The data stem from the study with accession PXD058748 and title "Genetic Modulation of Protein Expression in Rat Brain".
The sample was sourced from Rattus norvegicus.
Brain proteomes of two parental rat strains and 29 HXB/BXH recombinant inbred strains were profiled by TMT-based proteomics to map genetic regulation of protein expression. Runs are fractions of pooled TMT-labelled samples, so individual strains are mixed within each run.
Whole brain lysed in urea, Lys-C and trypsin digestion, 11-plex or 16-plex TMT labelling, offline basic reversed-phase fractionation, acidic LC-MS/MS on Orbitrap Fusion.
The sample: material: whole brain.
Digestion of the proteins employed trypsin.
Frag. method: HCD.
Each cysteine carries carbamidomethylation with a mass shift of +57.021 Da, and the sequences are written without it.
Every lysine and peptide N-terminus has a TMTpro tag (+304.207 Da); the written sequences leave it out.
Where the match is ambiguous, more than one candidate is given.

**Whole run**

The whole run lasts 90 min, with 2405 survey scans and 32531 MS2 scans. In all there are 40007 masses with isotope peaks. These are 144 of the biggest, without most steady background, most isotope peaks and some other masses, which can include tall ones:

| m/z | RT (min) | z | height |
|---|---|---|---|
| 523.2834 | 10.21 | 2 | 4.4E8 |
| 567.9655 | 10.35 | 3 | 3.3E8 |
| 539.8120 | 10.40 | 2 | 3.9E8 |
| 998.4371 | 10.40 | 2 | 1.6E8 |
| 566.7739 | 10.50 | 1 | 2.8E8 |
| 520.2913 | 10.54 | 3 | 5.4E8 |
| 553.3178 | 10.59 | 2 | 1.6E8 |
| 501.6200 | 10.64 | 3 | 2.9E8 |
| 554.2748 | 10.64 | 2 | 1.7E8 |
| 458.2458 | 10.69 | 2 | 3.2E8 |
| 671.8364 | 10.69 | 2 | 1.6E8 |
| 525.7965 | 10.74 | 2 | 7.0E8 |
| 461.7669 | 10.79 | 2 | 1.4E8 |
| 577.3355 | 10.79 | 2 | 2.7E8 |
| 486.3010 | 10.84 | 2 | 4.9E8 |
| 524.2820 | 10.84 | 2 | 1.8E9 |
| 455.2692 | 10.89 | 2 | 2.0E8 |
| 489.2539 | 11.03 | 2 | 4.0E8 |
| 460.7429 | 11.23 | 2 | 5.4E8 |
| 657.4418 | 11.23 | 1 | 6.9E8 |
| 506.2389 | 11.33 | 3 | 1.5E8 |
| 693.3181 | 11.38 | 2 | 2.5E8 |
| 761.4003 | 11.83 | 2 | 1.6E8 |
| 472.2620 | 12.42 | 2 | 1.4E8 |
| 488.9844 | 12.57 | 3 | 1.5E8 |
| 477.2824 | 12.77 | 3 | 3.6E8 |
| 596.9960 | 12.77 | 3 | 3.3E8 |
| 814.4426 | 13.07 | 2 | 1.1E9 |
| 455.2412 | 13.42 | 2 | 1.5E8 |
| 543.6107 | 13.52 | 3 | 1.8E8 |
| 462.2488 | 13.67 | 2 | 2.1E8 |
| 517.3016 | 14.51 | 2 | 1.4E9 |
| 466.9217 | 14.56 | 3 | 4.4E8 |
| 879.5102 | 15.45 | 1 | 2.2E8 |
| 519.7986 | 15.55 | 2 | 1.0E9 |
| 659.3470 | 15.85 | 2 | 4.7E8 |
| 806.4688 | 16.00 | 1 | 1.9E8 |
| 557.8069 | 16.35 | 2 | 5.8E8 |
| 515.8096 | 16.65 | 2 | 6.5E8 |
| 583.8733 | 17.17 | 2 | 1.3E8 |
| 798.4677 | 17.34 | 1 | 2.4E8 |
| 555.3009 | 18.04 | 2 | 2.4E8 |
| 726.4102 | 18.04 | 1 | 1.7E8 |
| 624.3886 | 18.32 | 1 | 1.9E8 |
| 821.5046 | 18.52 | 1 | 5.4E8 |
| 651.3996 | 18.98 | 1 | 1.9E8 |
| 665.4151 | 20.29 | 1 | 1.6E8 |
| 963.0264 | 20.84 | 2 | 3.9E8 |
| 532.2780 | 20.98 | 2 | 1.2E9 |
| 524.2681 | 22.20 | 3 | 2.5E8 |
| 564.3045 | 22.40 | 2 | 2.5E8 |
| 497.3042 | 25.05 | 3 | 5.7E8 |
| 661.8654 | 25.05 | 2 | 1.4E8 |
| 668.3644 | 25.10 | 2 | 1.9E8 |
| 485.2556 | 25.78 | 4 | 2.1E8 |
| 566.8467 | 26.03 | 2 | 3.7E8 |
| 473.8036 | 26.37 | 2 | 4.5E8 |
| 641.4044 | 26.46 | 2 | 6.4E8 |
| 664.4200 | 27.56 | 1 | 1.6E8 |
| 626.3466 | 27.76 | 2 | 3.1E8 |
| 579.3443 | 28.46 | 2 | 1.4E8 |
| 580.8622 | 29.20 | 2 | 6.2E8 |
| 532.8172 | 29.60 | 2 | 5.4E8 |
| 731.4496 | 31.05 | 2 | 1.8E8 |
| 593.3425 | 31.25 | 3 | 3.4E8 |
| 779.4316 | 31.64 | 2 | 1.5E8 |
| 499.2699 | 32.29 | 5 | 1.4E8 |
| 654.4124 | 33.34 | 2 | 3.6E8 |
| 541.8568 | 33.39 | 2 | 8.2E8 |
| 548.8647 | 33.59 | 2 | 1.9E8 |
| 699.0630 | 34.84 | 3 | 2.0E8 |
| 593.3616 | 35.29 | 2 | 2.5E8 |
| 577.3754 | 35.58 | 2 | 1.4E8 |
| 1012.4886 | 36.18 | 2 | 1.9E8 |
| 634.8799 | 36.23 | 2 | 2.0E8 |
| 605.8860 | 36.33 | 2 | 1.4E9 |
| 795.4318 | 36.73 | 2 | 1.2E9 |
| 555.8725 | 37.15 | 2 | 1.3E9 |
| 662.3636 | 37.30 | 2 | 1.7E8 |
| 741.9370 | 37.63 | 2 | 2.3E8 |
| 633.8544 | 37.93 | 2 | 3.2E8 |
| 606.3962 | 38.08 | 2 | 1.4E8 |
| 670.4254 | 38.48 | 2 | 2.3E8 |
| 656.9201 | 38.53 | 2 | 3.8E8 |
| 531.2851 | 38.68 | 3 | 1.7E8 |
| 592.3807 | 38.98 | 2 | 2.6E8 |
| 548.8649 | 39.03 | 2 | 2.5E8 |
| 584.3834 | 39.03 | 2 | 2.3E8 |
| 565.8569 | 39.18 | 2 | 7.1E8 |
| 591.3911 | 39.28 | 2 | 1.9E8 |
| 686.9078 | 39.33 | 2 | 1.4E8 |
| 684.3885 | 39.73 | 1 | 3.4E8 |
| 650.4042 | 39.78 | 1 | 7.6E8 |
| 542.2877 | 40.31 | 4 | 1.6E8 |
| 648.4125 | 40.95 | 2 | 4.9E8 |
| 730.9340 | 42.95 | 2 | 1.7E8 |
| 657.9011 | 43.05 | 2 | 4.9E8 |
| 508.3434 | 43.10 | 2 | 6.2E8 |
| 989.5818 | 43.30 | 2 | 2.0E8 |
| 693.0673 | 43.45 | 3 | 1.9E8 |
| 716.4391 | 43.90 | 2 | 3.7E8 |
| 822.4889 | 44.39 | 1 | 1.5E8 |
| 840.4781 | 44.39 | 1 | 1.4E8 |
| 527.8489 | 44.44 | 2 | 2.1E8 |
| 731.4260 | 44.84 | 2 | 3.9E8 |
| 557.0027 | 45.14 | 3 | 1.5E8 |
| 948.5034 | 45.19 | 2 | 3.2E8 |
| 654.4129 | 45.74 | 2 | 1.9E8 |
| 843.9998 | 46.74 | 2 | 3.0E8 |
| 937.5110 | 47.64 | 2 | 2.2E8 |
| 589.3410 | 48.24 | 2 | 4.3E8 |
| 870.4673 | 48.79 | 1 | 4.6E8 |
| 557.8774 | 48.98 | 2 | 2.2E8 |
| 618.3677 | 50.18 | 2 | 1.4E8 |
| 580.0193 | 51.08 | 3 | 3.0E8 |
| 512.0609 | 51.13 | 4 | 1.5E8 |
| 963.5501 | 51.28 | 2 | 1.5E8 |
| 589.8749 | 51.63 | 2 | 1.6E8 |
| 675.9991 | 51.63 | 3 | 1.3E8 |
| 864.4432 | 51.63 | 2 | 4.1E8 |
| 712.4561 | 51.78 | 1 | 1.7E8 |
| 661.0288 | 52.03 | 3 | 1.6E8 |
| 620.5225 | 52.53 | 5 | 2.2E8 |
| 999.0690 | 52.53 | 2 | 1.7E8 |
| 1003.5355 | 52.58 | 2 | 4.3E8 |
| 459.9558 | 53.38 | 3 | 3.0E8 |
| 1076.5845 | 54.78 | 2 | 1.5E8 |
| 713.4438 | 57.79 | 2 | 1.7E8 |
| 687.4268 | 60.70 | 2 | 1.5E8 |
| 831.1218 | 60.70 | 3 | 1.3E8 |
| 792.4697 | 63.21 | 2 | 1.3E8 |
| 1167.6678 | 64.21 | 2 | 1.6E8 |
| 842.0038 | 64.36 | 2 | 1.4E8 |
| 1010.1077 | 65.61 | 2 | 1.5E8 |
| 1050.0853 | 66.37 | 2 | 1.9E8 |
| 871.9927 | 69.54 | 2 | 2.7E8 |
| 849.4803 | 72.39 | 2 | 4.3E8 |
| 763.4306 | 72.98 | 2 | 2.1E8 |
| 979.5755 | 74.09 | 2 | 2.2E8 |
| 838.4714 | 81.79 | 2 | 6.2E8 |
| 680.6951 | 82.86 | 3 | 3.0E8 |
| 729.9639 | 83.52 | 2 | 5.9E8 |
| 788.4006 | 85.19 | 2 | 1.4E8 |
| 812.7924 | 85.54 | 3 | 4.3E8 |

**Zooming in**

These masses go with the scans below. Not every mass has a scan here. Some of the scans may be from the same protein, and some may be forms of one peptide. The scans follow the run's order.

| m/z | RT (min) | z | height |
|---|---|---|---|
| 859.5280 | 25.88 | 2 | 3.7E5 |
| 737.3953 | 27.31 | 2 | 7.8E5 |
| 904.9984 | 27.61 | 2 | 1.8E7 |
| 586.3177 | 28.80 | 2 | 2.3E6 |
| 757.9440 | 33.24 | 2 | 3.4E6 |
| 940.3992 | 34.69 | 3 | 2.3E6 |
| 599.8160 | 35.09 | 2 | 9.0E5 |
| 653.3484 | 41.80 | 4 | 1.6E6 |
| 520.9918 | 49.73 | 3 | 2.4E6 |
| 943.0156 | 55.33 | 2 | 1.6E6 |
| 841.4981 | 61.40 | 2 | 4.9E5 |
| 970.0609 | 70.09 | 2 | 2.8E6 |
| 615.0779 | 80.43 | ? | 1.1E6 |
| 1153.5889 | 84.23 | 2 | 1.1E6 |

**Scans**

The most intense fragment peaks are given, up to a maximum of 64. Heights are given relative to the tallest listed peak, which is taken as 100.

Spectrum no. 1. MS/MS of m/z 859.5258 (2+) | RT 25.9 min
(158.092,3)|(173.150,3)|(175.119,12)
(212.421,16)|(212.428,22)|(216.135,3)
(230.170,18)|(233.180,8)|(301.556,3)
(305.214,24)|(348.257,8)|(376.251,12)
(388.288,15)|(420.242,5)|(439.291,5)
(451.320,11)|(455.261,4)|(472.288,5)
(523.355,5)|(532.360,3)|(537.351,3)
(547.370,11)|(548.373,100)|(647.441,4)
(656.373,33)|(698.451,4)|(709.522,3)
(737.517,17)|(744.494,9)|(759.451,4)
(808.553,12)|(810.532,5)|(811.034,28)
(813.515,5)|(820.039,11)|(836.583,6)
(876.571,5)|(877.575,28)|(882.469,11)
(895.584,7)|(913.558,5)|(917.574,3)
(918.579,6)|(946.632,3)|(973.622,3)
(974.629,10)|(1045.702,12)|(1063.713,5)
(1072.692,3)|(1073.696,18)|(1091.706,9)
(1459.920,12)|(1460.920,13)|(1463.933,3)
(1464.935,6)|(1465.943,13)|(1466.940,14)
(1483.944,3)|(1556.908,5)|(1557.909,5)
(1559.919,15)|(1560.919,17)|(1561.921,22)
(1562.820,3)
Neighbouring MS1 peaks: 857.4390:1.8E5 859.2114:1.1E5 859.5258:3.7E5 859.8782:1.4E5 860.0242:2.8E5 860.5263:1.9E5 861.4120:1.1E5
Peptide candidates:
* KVPEPSPVTR, 90%
Explained peaks: y1-NH3 158.092, y1 175.119, cleaved tag 305.214, y4-NH3 455.261, y4 472.288, y6 656.373, a1 709.522, b1 737.517, b2 836.583, y8 882.469

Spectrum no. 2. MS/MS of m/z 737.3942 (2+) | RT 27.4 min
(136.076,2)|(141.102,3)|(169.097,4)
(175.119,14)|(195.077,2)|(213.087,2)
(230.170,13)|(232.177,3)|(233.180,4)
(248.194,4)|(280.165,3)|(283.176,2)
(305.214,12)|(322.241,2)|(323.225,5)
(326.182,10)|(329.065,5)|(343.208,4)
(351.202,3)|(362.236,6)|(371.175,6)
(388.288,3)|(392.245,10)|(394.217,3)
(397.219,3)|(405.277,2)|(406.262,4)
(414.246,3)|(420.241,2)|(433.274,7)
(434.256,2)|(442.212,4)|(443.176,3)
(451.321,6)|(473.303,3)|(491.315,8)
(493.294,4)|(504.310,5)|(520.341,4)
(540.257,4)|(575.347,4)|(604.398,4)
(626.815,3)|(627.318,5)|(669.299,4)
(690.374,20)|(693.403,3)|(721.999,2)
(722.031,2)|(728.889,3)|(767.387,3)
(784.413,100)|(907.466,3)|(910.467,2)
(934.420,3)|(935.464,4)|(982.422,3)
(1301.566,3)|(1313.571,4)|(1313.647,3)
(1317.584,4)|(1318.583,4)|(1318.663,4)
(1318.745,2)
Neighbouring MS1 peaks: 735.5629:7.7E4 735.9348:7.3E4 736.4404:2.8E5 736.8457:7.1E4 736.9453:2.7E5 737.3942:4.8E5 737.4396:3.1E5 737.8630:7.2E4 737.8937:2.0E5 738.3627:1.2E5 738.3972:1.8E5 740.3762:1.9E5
Peptide candidates:
* GAAADPLCAPAR, 99%
Explained peaks: AP-CO internal 141.102, AP internal 169.097, y1 175.119, DP internal 213.087, cleaved tag 305.214, y3-NH3 326.182, y3 343.208, b1 362.236, PLC internal 371.175, y4-NH3 397.219, a2 405.277, y4 414.246, b2 433.274, PLCA internal 442.212, b3 504.310, b4 575.347, b5 690.374, y7-NH3 767.387, y7 784.413

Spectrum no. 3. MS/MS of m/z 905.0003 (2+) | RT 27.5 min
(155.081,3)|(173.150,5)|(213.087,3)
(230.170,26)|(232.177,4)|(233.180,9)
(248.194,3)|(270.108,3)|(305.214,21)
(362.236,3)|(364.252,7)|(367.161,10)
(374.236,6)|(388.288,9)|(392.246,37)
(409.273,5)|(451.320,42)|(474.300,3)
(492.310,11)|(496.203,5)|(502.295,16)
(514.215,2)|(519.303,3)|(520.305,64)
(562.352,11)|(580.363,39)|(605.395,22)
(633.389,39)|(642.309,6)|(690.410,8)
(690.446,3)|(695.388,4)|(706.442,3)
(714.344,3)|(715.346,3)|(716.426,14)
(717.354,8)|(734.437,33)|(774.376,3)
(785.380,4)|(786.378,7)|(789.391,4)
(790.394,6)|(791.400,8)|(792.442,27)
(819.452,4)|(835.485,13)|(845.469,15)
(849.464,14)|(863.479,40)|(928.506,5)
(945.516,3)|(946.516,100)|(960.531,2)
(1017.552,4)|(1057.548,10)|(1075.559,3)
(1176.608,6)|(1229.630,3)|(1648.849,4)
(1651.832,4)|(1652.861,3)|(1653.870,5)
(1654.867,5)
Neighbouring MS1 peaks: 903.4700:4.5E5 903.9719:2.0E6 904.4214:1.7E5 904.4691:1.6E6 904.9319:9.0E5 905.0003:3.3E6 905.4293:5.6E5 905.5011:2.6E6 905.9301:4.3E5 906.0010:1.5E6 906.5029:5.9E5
Peptide candidates:
* SQITEPGPDEK, 99%
Explained peaks: PG internal 155.081, PD internal 213.087, GPD internal 270.108, cleaved tag 305.214, a1 364.252, PGPD internal 367.161, b1 392.246, y1 451.320, a2 492.310, PGPDE internal 496.203, b2-H2O 502.295, b2 520.305, y2-H2O 562.352, y2 580.363, a3 605.395, b3 633.389, y3 695.388, a4 706.442, b4-H2O 716.426, b4 734.437, y4 792.442, a5 835.485, b5-H2O 845.469, y5 849.464, b5 863.479, y6-H2O 928.506, y6 946.516, b6 960.531, b7 1017.552, y7-H2O 1057.548, y7 1075.559, y8 1176.608, b9 1229.630

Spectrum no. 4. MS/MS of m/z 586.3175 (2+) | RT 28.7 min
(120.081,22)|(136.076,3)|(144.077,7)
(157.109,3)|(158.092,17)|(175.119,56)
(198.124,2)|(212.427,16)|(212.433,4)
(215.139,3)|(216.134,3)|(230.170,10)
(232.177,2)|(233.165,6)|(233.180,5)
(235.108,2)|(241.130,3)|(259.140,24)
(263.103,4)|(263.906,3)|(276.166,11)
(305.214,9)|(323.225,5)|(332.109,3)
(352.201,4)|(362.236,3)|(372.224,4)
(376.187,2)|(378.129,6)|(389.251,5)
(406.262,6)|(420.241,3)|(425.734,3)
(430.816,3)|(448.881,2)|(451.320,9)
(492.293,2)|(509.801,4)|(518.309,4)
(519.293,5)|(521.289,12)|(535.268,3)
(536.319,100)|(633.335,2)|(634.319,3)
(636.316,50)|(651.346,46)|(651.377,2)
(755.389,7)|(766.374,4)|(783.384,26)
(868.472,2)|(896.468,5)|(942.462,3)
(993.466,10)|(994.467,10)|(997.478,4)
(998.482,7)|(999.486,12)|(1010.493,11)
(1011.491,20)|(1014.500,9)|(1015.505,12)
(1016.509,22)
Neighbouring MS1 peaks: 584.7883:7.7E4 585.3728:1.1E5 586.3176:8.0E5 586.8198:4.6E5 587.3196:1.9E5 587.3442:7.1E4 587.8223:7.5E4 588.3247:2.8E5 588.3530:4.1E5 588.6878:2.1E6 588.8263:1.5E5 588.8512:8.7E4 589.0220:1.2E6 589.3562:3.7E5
Peptide candidates:
* TDDFITR, 99%
Explained peaks: imm. F 120.081, y1-H2O 157.109, y1-NH3 158.092, y1 175.119, IT internal 215.139, DF-CO internal 235.108, y2-NH3 259.140, DF internal 263.103, y2 276.166, cleaved tag 305.214, y3-NH3 372.224, DFI internal 376.187, DDF internal 378.129, y3 389.251, b1 406.262, y4-H2O 518.309, y4-NH3 519.293, b2 521.289, y4 536.319, y5-H2O 633.335, y5-NH3 634.319, b3 636.316, y5 651.346, a4 755.389, y6 766.374, b4 783.384, a5 868.472, b5 896.468

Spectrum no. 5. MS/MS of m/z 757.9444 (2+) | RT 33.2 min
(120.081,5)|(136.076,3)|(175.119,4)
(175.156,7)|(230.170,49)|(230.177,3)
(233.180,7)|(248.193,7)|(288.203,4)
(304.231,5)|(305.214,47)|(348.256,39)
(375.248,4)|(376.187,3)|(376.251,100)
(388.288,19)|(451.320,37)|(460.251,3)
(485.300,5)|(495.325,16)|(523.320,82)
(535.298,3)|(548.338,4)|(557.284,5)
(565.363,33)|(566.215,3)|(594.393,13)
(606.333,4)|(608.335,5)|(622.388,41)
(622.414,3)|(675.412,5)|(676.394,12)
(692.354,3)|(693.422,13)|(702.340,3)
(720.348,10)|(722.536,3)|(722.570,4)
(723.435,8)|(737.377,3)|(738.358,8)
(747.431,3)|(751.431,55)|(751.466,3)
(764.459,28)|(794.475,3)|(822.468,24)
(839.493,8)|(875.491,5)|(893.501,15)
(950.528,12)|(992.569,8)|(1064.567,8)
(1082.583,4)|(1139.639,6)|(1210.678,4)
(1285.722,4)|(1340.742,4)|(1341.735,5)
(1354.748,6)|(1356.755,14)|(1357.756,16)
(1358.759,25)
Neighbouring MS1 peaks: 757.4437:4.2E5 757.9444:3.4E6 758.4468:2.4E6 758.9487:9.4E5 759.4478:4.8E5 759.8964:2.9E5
Peptide candidates:
* AFVEAQNK, 99%
Explained peaks: imm. F 120.081, cleaved tag 305.214, a1 348.256, FVE internal 376.187, b1 376.251, y1 451.320, a2 495.325, b2 523.320, y2-NH3 548.338, y2 565.363, a3 594.393, b3 622.388, y3-H2O 675.412, y3-NH3 676.394, y3 693.422, a4 723.435, y4-NH3 747.431, b4 751.431, y4 764.459, a5 794.475, b5 822.468, y5-H2O 875.491, y5 893.501, b6 950.528, y6 992.569, b7 1064.567, y7 1139.639

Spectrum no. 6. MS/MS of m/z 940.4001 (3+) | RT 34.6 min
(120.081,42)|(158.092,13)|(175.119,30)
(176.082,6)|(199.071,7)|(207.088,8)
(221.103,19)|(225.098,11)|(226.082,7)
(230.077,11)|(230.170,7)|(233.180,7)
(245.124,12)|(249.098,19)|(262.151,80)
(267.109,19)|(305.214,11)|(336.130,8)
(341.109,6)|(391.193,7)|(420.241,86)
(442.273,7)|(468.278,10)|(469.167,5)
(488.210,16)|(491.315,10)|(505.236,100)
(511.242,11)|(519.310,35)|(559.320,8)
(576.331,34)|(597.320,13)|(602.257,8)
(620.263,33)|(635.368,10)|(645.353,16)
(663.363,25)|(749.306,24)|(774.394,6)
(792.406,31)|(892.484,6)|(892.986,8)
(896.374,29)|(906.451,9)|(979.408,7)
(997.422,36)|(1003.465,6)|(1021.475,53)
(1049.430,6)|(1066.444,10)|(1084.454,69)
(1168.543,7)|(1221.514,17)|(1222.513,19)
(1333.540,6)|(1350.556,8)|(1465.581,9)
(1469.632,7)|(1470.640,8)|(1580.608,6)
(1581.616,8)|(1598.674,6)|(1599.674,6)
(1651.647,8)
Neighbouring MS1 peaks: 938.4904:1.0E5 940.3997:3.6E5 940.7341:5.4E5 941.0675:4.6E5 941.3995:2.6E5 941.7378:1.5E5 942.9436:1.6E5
Peptide candidates:
* DVGSENDFADDEHSTFEDNESR, 99%
Explained peaks: imm. F 120.081, y1-NH3 158.092, y1 175.119, HS-H2O internal 207.088, HS internal 225.098, ND internal 230.077, y2-NH3 245.124, EH-H2O internal 249.098, y2 262.151, EH internal 267.109, cleaved tag 305.214, y3 391.193, b1 420.241, DEHS internal 469.167, y4-NH3 488.210, a2 491.315, y4 505.236, b2 519.310, b3 576.331, y5-H2O 602.257, y5 620.263, a4 635.368, b4-H2O 645.353, b4 663.363, y6 749.306, b5-H2O 774.394, b5 792.406, y7 896.374, b6 906.451, y8-H2O 979.408, y8 997.422, b7-H2O 1003.465, b7 1021.475, y9-H2O 1066.444, y9 1084.454, b8 1168.543, y10 1221.514, y10 13C 1222.513, y11-NH3 1333.540, y11 1350.556, y12 1465.581, b11 1469.632, b11 13C 1470.640, y13 1580.608, y13 13C 1581.616, b12 1598.674, b12 13C 1599.674, y14 1651.647

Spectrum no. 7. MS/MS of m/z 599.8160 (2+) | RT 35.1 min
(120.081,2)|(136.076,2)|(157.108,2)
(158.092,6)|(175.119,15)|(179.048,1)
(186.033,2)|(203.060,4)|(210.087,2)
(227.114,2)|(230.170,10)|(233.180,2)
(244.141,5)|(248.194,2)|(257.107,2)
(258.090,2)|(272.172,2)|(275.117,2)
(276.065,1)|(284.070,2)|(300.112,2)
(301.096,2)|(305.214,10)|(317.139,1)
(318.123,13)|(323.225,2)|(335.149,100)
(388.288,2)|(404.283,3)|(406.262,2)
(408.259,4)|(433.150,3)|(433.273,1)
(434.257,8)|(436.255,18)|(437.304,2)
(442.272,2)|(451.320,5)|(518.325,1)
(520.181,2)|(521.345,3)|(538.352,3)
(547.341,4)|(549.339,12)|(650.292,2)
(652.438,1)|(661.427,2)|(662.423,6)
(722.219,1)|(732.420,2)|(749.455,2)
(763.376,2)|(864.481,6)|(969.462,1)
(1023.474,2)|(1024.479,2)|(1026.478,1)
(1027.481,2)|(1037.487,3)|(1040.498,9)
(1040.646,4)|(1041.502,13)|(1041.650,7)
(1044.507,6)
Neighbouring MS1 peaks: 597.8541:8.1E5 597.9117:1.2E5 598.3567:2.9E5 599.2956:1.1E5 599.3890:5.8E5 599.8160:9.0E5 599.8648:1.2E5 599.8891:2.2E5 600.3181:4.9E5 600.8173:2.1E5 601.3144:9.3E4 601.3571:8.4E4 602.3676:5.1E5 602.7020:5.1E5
Peptide candidates:
* MLLSDCR, 99%
Explained peaks: y1-H2O 157.108, y1-NH3 158.092, y1 175.119, DC internal 276.065, cleaved tag 305.214, y5-NH3++ 317.139, y2-NH3 318.123, y2 335.149, a1 408.259, y3-NH3 433.150, b1 436.255, y4-NH3 520.181, a2 521.345, b2 549.339, y5 650.292, b3 662.423, b4 749.455, y6 763.376, b5 864.481

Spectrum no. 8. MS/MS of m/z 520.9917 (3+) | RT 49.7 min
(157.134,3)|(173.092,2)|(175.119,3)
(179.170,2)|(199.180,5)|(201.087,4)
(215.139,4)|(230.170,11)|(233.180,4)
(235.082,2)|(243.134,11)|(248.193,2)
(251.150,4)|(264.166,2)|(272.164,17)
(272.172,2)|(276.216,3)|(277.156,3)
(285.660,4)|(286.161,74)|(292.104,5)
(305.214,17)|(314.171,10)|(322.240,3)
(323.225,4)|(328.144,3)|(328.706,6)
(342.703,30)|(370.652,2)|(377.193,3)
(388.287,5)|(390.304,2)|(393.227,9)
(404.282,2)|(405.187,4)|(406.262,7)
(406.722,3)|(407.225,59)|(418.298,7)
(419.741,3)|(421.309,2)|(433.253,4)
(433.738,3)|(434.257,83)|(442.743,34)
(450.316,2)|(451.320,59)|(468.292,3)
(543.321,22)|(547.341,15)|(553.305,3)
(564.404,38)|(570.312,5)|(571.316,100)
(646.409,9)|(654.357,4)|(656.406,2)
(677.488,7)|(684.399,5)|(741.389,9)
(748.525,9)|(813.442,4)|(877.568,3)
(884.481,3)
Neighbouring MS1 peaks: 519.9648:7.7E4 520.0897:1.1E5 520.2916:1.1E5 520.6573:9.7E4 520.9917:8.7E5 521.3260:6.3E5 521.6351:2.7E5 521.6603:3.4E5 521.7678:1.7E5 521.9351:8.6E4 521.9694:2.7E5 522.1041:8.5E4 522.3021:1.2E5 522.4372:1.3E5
Peptide candidates:
* EHLEALLK, 99%
Explained peaks: EA-CO internal 173.092, EA internal 201.087, LE-CO internal 215.139, LE internal 243.134, HL internal 251.150, b2-H2O++ 277.156, b2++ 286.161, cleaved tag 305.214, LEA internal 314.171, b3++ 342.703, a1 406.262, b4++ 407.225, b5-H2O++ 433.738, b1 434.257, b5++ 442.743, y1 451.320, a2 543.321, b2-H2O 553.305, y2 564.404, b2 571.316, a3 656.406, y3 677.488, b3 684.399, y4 748.525, b4 813.442, y5 877.568, b5 884.481

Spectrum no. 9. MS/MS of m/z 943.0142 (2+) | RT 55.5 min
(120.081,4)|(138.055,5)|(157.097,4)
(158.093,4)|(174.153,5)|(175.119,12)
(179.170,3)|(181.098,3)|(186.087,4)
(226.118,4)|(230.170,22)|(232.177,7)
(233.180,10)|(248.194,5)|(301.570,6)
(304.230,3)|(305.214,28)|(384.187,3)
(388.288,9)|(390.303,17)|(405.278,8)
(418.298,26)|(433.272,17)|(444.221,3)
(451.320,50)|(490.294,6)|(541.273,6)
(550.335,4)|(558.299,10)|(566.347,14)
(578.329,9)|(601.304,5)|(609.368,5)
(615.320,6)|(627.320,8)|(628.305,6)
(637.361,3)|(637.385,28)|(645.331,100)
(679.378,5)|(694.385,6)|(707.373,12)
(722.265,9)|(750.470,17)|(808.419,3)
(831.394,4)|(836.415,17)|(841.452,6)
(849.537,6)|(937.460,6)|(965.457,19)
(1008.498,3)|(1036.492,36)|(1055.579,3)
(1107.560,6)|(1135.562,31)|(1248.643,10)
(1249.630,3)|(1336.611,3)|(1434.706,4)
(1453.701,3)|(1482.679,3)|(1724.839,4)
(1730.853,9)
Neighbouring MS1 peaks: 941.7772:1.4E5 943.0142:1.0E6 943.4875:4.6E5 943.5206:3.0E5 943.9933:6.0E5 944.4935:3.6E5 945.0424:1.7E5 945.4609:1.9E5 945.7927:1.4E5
Peptide candidates:
* LCEEEAVIADK, 99%
Explained peaks: cleaved tag 305.214, a1 390.303, b1 418.298, y1 451.320, a2 550.335, y2 566.347, b2 578.329, y3 637.385, a3 679.378, b3 707.373, y4 750.470, a4 808.419, b4 836.415, y5 849.537, a5 937.460, b5 965.457, a6 1008.498, b6 1036.492, a7 1107.560, b7 1135.562, b8 1248.643, b10 1434.706

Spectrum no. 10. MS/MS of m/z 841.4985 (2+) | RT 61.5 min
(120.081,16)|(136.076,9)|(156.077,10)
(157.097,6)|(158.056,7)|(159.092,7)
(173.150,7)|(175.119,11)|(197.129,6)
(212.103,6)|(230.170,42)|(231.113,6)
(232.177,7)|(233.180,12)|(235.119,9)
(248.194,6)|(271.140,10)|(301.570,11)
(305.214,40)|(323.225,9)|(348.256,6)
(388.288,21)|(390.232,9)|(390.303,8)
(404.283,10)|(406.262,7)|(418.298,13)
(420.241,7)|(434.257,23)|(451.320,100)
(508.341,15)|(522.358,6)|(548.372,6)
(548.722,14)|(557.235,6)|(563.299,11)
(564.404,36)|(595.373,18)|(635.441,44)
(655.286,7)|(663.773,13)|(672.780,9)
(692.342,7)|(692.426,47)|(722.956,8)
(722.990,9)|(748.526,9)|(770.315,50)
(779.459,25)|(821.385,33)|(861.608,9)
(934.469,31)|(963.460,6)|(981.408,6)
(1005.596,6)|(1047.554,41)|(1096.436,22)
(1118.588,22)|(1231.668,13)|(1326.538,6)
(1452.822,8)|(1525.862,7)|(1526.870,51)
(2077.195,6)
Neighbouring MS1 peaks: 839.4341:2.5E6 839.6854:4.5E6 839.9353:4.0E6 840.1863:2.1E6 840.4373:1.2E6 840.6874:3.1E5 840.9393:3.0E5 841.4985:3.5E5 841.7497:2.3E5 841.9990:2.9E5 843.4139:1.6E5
Peptide candidates:
* EEEELIALK, 99%
Explained peaks: cleaved tag 305.214, a1 406.262, b1 434.257, y1 451.320, b2 563.299, y2 564.404, y3 635.441, b3 692.342, y4 748.526, b4 821.385, y5 861.608, b5 934.469, b6 1047.554, b7 1118.588, b8 1231.668

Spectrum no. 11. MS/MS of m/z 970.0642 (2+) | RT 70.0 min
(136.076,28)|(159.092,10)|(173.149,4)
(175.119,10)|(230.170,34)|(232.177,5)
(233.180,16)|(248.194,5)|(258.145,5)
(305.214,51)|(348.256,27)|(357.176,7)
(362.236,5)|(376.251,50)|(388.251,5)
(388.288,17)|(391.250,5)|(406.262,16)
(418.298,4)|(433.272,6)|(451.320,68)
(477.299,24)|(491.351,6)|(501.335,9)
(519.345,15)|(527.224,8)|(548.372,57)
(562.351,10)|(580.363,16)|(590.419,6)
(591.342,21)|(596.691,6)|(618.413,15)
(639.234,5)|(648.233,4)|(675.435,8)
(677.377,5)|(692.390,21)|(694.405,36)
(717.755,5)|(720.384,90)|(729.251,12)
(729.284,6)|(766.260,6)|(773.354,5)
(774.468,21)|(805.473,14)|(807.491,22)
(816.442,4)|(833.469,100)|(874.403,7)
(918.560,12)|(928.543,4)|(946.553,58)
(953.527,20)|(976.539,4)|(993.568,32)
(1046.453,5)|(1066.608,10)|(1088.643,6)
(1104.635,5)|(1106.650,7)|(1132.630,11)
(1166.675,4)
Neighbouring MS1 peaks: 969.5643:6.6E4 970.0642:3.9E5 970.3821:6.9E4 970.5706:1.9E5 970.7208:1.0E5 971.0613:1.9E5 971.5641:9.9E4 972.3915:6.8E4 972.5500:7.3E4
Peptide candidates:
* ATNELIWLNEK, 99%
Explained peaks: imm. W 159.092, cleaved tag 305.214, a1 348.256, NEL internal 357.176, b1 376.251, y1 451.320, b2 477.299, y2-H2O 562.351, y2 580.363, b3 591.342, y3-NH3 677.377, a4 692.390, y3 694.405, b4 720.384, a5 805.473, y4 807.491, b5-NH3 816.442, b5 833.469, a6 918.560, b6-H2O 928.543, b6 946.553, y5-NH3 976.539, y5 993.568, y6-H2O 1088.643, a7 1104.635, y6 1106.650, b7 1132.630

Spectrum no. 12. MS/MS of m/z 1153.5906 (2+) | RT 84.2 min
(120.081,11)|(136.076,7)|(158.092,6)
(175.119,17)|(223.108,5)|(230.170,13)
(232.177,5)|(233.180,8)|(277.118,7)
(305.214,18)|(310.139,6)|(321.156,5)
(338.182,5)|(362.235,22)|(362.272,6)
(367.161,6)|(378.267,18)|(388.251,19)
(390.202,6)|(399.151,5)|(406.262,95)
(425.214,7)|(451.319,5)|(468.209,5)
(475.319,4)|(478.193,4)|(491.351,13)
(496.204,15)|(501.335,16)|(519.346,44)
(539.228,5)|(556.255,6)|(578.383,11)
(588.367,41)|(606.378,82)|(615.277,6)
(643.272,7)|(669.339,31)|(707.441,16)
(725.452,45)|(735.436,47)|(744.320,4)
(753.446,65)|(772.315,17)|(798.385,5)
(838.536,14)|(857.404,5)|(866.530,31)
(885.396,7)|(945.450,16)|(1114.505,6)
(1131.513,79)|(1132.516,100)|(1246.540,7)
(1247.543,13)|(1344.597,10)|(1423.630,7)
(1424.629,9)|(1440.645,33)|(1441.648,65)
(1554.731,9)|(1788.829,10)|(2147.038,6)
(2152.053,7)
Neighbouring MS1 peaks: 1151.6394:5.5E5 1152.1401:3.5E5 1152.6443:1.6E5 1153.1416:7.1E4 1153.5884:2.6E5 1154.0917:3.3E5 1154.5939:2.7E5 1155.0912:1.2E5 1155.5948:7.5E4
Peptide candidates:
* TISFIPPDGEFELMSYR, 99%
Explained peaks: imm. F 120.081, imm. Y 136.076, y1-NH3 158.092, y1 175.119, EF internal 277.118, cleaved tag 305.214, PPD internal 310.139, y2-NH3 321.156, y2 338.182, PPDG internal 367.161, a1 378.267, FEL internal 390.202, PDGE internal 399.151, b1 406.262, y3 425.214, a2 491.351, PPDGE internal 496.204, b2-H2O 501.335, b2 519.346, y4-NH3 539.228, y4 556.255, a3 578.383, b3-H2O 588.367, b3 606.378, PPDGEF internal 643.272, y5 669.339, a4 725.452, b4-H2O 735.436, b4 753.446, y6 798.385, a5 838.536, b5 866.530, y7 945.450, y9 1131.513, y9 13C 1132.516, y10 1246.540, y12-NH3 1423.630, y12-NH3 13C 1424.629, y12 1440.645

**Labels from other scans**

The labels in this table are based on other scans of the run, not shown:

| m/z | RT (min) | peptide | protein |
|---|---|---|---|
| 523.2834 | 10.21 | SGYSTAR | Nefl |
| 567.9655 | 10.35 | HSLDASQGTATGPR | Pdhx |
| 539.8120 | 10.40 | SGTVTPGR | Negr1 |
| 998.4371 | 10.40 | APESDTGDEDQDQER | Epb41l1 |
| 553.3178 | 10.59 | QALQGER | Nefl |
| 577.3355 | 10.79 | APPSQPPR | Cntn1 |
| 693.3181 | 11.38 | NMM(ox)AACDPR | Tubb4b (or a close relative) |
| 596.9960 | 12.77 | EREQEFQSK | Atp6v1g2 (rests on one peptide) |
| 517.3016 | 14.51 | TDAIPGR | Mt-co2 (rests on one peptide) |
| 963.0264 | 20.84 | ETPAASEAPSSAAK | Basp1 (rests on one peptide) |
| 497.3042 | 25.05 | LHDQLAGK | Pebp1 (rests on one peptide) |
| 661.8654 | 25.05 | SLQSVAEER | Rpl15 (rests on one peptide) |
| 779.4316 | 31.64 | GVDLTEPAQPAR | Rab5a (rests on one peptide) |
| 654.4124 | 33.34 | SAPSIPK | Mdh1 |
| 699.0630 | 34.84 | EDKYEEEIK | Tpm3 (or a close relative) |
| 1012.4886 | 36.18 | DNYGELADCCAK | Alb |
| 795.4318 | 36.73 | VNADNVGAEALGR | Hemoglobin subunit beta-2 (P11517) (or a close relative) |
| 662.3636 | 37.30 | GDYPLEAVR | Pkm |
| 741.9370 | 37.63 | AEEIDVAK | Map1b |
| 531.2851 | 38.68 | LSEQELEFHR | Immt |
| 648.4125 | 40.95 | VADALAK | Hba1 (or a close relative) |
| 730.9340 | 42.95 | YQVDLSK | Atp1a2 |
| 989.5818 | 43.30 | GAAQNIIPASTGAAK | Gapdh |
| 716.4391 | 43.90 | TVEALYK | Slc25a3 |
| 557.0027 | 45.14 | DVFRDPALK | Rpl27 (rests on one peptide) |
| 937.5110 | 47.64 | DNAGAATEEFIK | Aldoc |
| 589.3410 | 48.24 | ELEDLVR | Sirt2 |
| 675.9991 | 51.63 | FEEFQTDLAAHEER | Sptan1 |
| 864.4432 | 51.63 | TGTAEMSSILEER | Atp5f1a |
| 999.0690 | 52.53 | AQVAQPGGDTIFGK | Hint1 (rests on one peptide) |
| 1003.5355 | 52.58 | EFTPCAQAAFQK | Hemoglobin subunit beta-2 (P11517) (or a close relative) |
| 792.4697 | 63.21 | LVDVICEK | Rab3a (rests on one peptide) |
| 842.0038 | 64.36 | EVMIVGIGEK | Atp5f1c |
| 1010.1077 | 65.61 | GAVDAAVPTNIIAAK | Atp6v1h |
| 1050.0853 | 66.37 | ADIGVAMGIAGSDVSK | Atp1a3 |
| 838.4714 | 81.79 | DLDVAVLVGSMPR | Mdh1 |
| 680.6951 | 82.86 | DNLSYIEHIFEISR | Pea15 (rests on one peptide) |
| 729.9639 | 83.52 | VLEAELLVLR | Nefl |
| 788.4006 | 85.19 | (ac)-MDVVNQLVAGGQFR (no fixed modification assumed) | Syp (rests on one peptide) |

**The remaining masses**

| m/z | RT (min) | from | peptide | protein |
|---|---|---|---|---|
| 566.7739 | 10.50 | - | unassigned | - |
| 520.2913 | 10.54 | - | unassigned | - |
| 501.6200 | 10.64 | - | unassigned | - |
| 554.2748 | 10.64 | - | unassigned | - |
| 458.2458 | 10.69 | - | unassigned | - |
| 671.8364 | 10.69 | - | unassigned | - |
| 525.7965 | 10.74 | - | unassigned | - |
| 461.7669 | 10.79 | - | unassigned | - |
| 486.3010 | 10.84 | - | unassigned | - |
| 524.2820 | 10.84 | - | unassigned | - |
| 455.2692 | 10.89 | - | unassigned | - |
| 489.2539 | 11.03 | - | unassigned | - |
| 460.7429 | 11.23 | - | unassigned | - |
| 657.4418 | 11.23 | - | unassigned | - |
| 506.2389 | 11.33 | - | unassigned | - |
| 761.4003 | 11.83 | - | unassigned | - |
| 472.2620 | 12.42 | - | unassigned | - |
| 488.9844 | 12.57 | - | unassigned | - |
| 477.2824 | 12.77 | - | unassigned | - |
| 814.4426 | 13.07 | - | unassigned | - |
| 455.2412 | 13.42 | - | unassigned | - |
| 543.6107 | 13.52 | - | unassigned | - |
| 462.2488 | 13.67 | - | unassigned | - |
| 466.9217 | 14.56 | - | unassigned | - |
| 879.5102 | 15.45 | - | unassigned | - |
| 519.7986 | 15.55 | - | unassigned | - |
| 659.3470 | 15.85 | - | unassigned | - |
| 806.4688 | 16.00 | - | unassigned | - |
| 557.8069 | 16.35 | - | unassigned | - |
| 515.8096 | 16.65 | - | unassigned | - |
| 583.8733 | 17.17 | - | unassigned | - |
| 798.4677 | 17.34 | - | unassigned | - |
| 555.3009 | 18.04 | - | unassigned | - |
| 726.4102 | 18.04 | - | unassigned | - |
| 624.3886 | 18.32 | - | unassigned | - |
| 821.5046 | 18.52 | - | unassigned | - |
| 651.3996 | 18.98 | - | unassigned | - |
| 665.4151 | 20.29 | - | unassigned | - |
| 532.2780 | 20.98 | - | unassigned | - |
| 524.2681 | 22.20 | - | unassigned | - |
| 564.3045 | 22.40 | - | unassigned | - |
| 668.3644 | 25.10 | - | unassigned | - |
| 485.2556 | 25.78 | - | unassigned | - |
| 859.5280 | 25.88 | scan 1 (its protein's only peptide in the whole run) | KVPEPSPVTR | Kif21a (rests on one peptide) |
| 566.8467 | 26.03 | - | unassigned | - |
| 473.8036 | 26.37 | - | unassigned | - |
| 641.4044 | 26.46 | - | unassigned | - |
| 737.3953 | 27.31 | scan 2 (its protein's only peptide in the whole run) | GAAADPLCAPAR | Nrxn2 (rests on one peptide) |
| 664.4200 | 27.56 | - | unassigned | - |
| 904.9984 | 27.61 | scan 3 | SQITEPGPDEK | Impact |
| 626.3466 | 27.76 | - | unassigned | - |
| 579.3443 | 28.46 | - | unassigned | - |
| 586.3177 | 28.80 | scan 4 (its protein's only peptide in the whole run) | TDDFITR | Zftraf1 (rests on one peptide) |
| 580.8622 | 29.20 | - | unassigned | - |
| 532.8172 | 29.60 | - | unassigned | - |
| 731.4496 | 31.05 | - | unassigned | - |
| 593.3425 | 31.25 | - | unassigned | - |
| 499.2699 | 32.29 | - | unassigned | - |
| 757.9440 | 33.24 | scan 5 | AFVEAQNK | Prep |
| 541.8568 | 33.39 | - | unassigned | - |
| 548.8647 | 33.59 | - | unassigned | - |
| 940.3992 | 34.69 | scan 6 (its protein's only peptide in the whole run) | DVGSENDFADDEHSTFEDNESR | Scn1a (rests on one peptide) |
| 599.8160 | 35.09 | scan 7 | MLLSDCR | Lrpprc |
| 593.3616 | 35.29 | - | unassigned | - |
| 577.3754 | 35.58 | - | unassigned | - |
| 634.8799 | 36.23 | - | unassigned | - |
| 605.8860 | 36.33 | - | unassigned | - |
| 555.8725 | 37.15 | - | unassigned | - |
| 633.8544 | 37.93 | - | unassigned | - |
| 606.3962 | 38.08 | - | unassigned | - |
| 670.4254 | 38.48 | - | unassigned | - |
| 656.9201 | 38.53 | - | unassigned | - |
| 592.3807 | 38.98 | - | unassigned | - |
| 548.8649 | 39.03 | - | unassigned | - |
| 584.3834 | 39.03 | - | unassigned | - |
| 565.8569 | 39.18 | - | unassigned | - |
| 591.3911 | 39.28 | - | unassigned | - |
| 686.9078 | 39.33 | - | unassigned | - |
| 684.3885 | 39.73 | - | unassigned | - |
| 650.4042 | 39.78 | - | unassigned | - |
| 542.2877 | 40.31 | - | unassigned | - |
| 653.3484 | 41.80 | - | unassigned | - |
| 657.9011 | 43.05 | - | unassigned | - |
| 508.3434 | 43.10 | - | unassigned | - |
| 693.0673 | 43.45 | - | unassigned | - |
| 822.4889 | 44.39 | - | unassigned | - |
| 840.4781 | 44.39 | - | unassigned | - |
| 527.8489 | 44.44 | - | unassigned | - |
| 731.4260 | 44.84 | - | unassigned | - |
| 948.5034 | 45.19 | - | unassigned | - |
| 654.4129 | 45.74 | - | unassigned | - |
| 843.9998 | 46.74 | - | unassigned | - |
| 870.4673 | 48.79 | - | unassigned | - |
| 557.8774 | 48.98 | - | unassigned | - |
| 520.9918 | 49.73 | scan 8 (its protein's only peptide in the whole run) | EHLEALLK | Cog6 (rests on one peptide) |
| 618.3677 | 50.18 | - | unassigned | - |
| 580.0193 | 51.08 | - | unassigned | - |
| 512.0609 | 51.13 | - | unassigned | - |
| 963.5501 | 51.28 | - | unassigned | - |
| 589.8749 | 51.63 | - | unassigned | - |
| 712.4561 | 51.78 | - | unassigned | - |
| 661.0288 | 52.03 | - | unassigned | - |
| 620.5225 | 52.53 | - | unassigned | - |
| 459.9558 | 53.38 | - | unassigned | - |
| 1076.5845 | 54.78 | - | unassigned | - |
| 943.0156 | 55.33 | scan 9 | LCEEEAVIADK | Dst |
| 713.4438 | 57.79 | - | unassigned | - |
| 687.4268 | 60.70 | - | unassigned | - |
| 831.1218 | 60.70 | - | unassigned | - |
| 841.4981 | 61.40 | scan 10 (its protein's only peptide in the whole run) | EEEELIALK | Tnnt3 (or a close relative) (rests on one peptide) |
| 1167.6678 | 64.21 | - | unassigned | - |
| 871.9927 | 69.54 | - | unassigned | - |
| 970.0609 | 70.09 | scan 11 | ATNELIWLNEK | Dst |
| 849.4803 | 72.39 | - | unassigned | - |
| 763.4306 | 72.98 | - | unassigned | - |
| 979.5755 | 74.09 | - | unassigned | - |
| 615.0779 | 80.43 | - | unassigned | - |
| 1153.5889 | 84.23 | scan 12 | TISFIPPDGEFELMSYR | Ap1m1 |
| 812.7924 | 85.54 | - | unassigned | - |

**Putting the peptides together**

- Scans 9 and 11: 2 peptides of Dystonin (Dst, A0A8I5ZQD4). These scans cover residues 886-896 and 1372-1382 of its 7701 residues.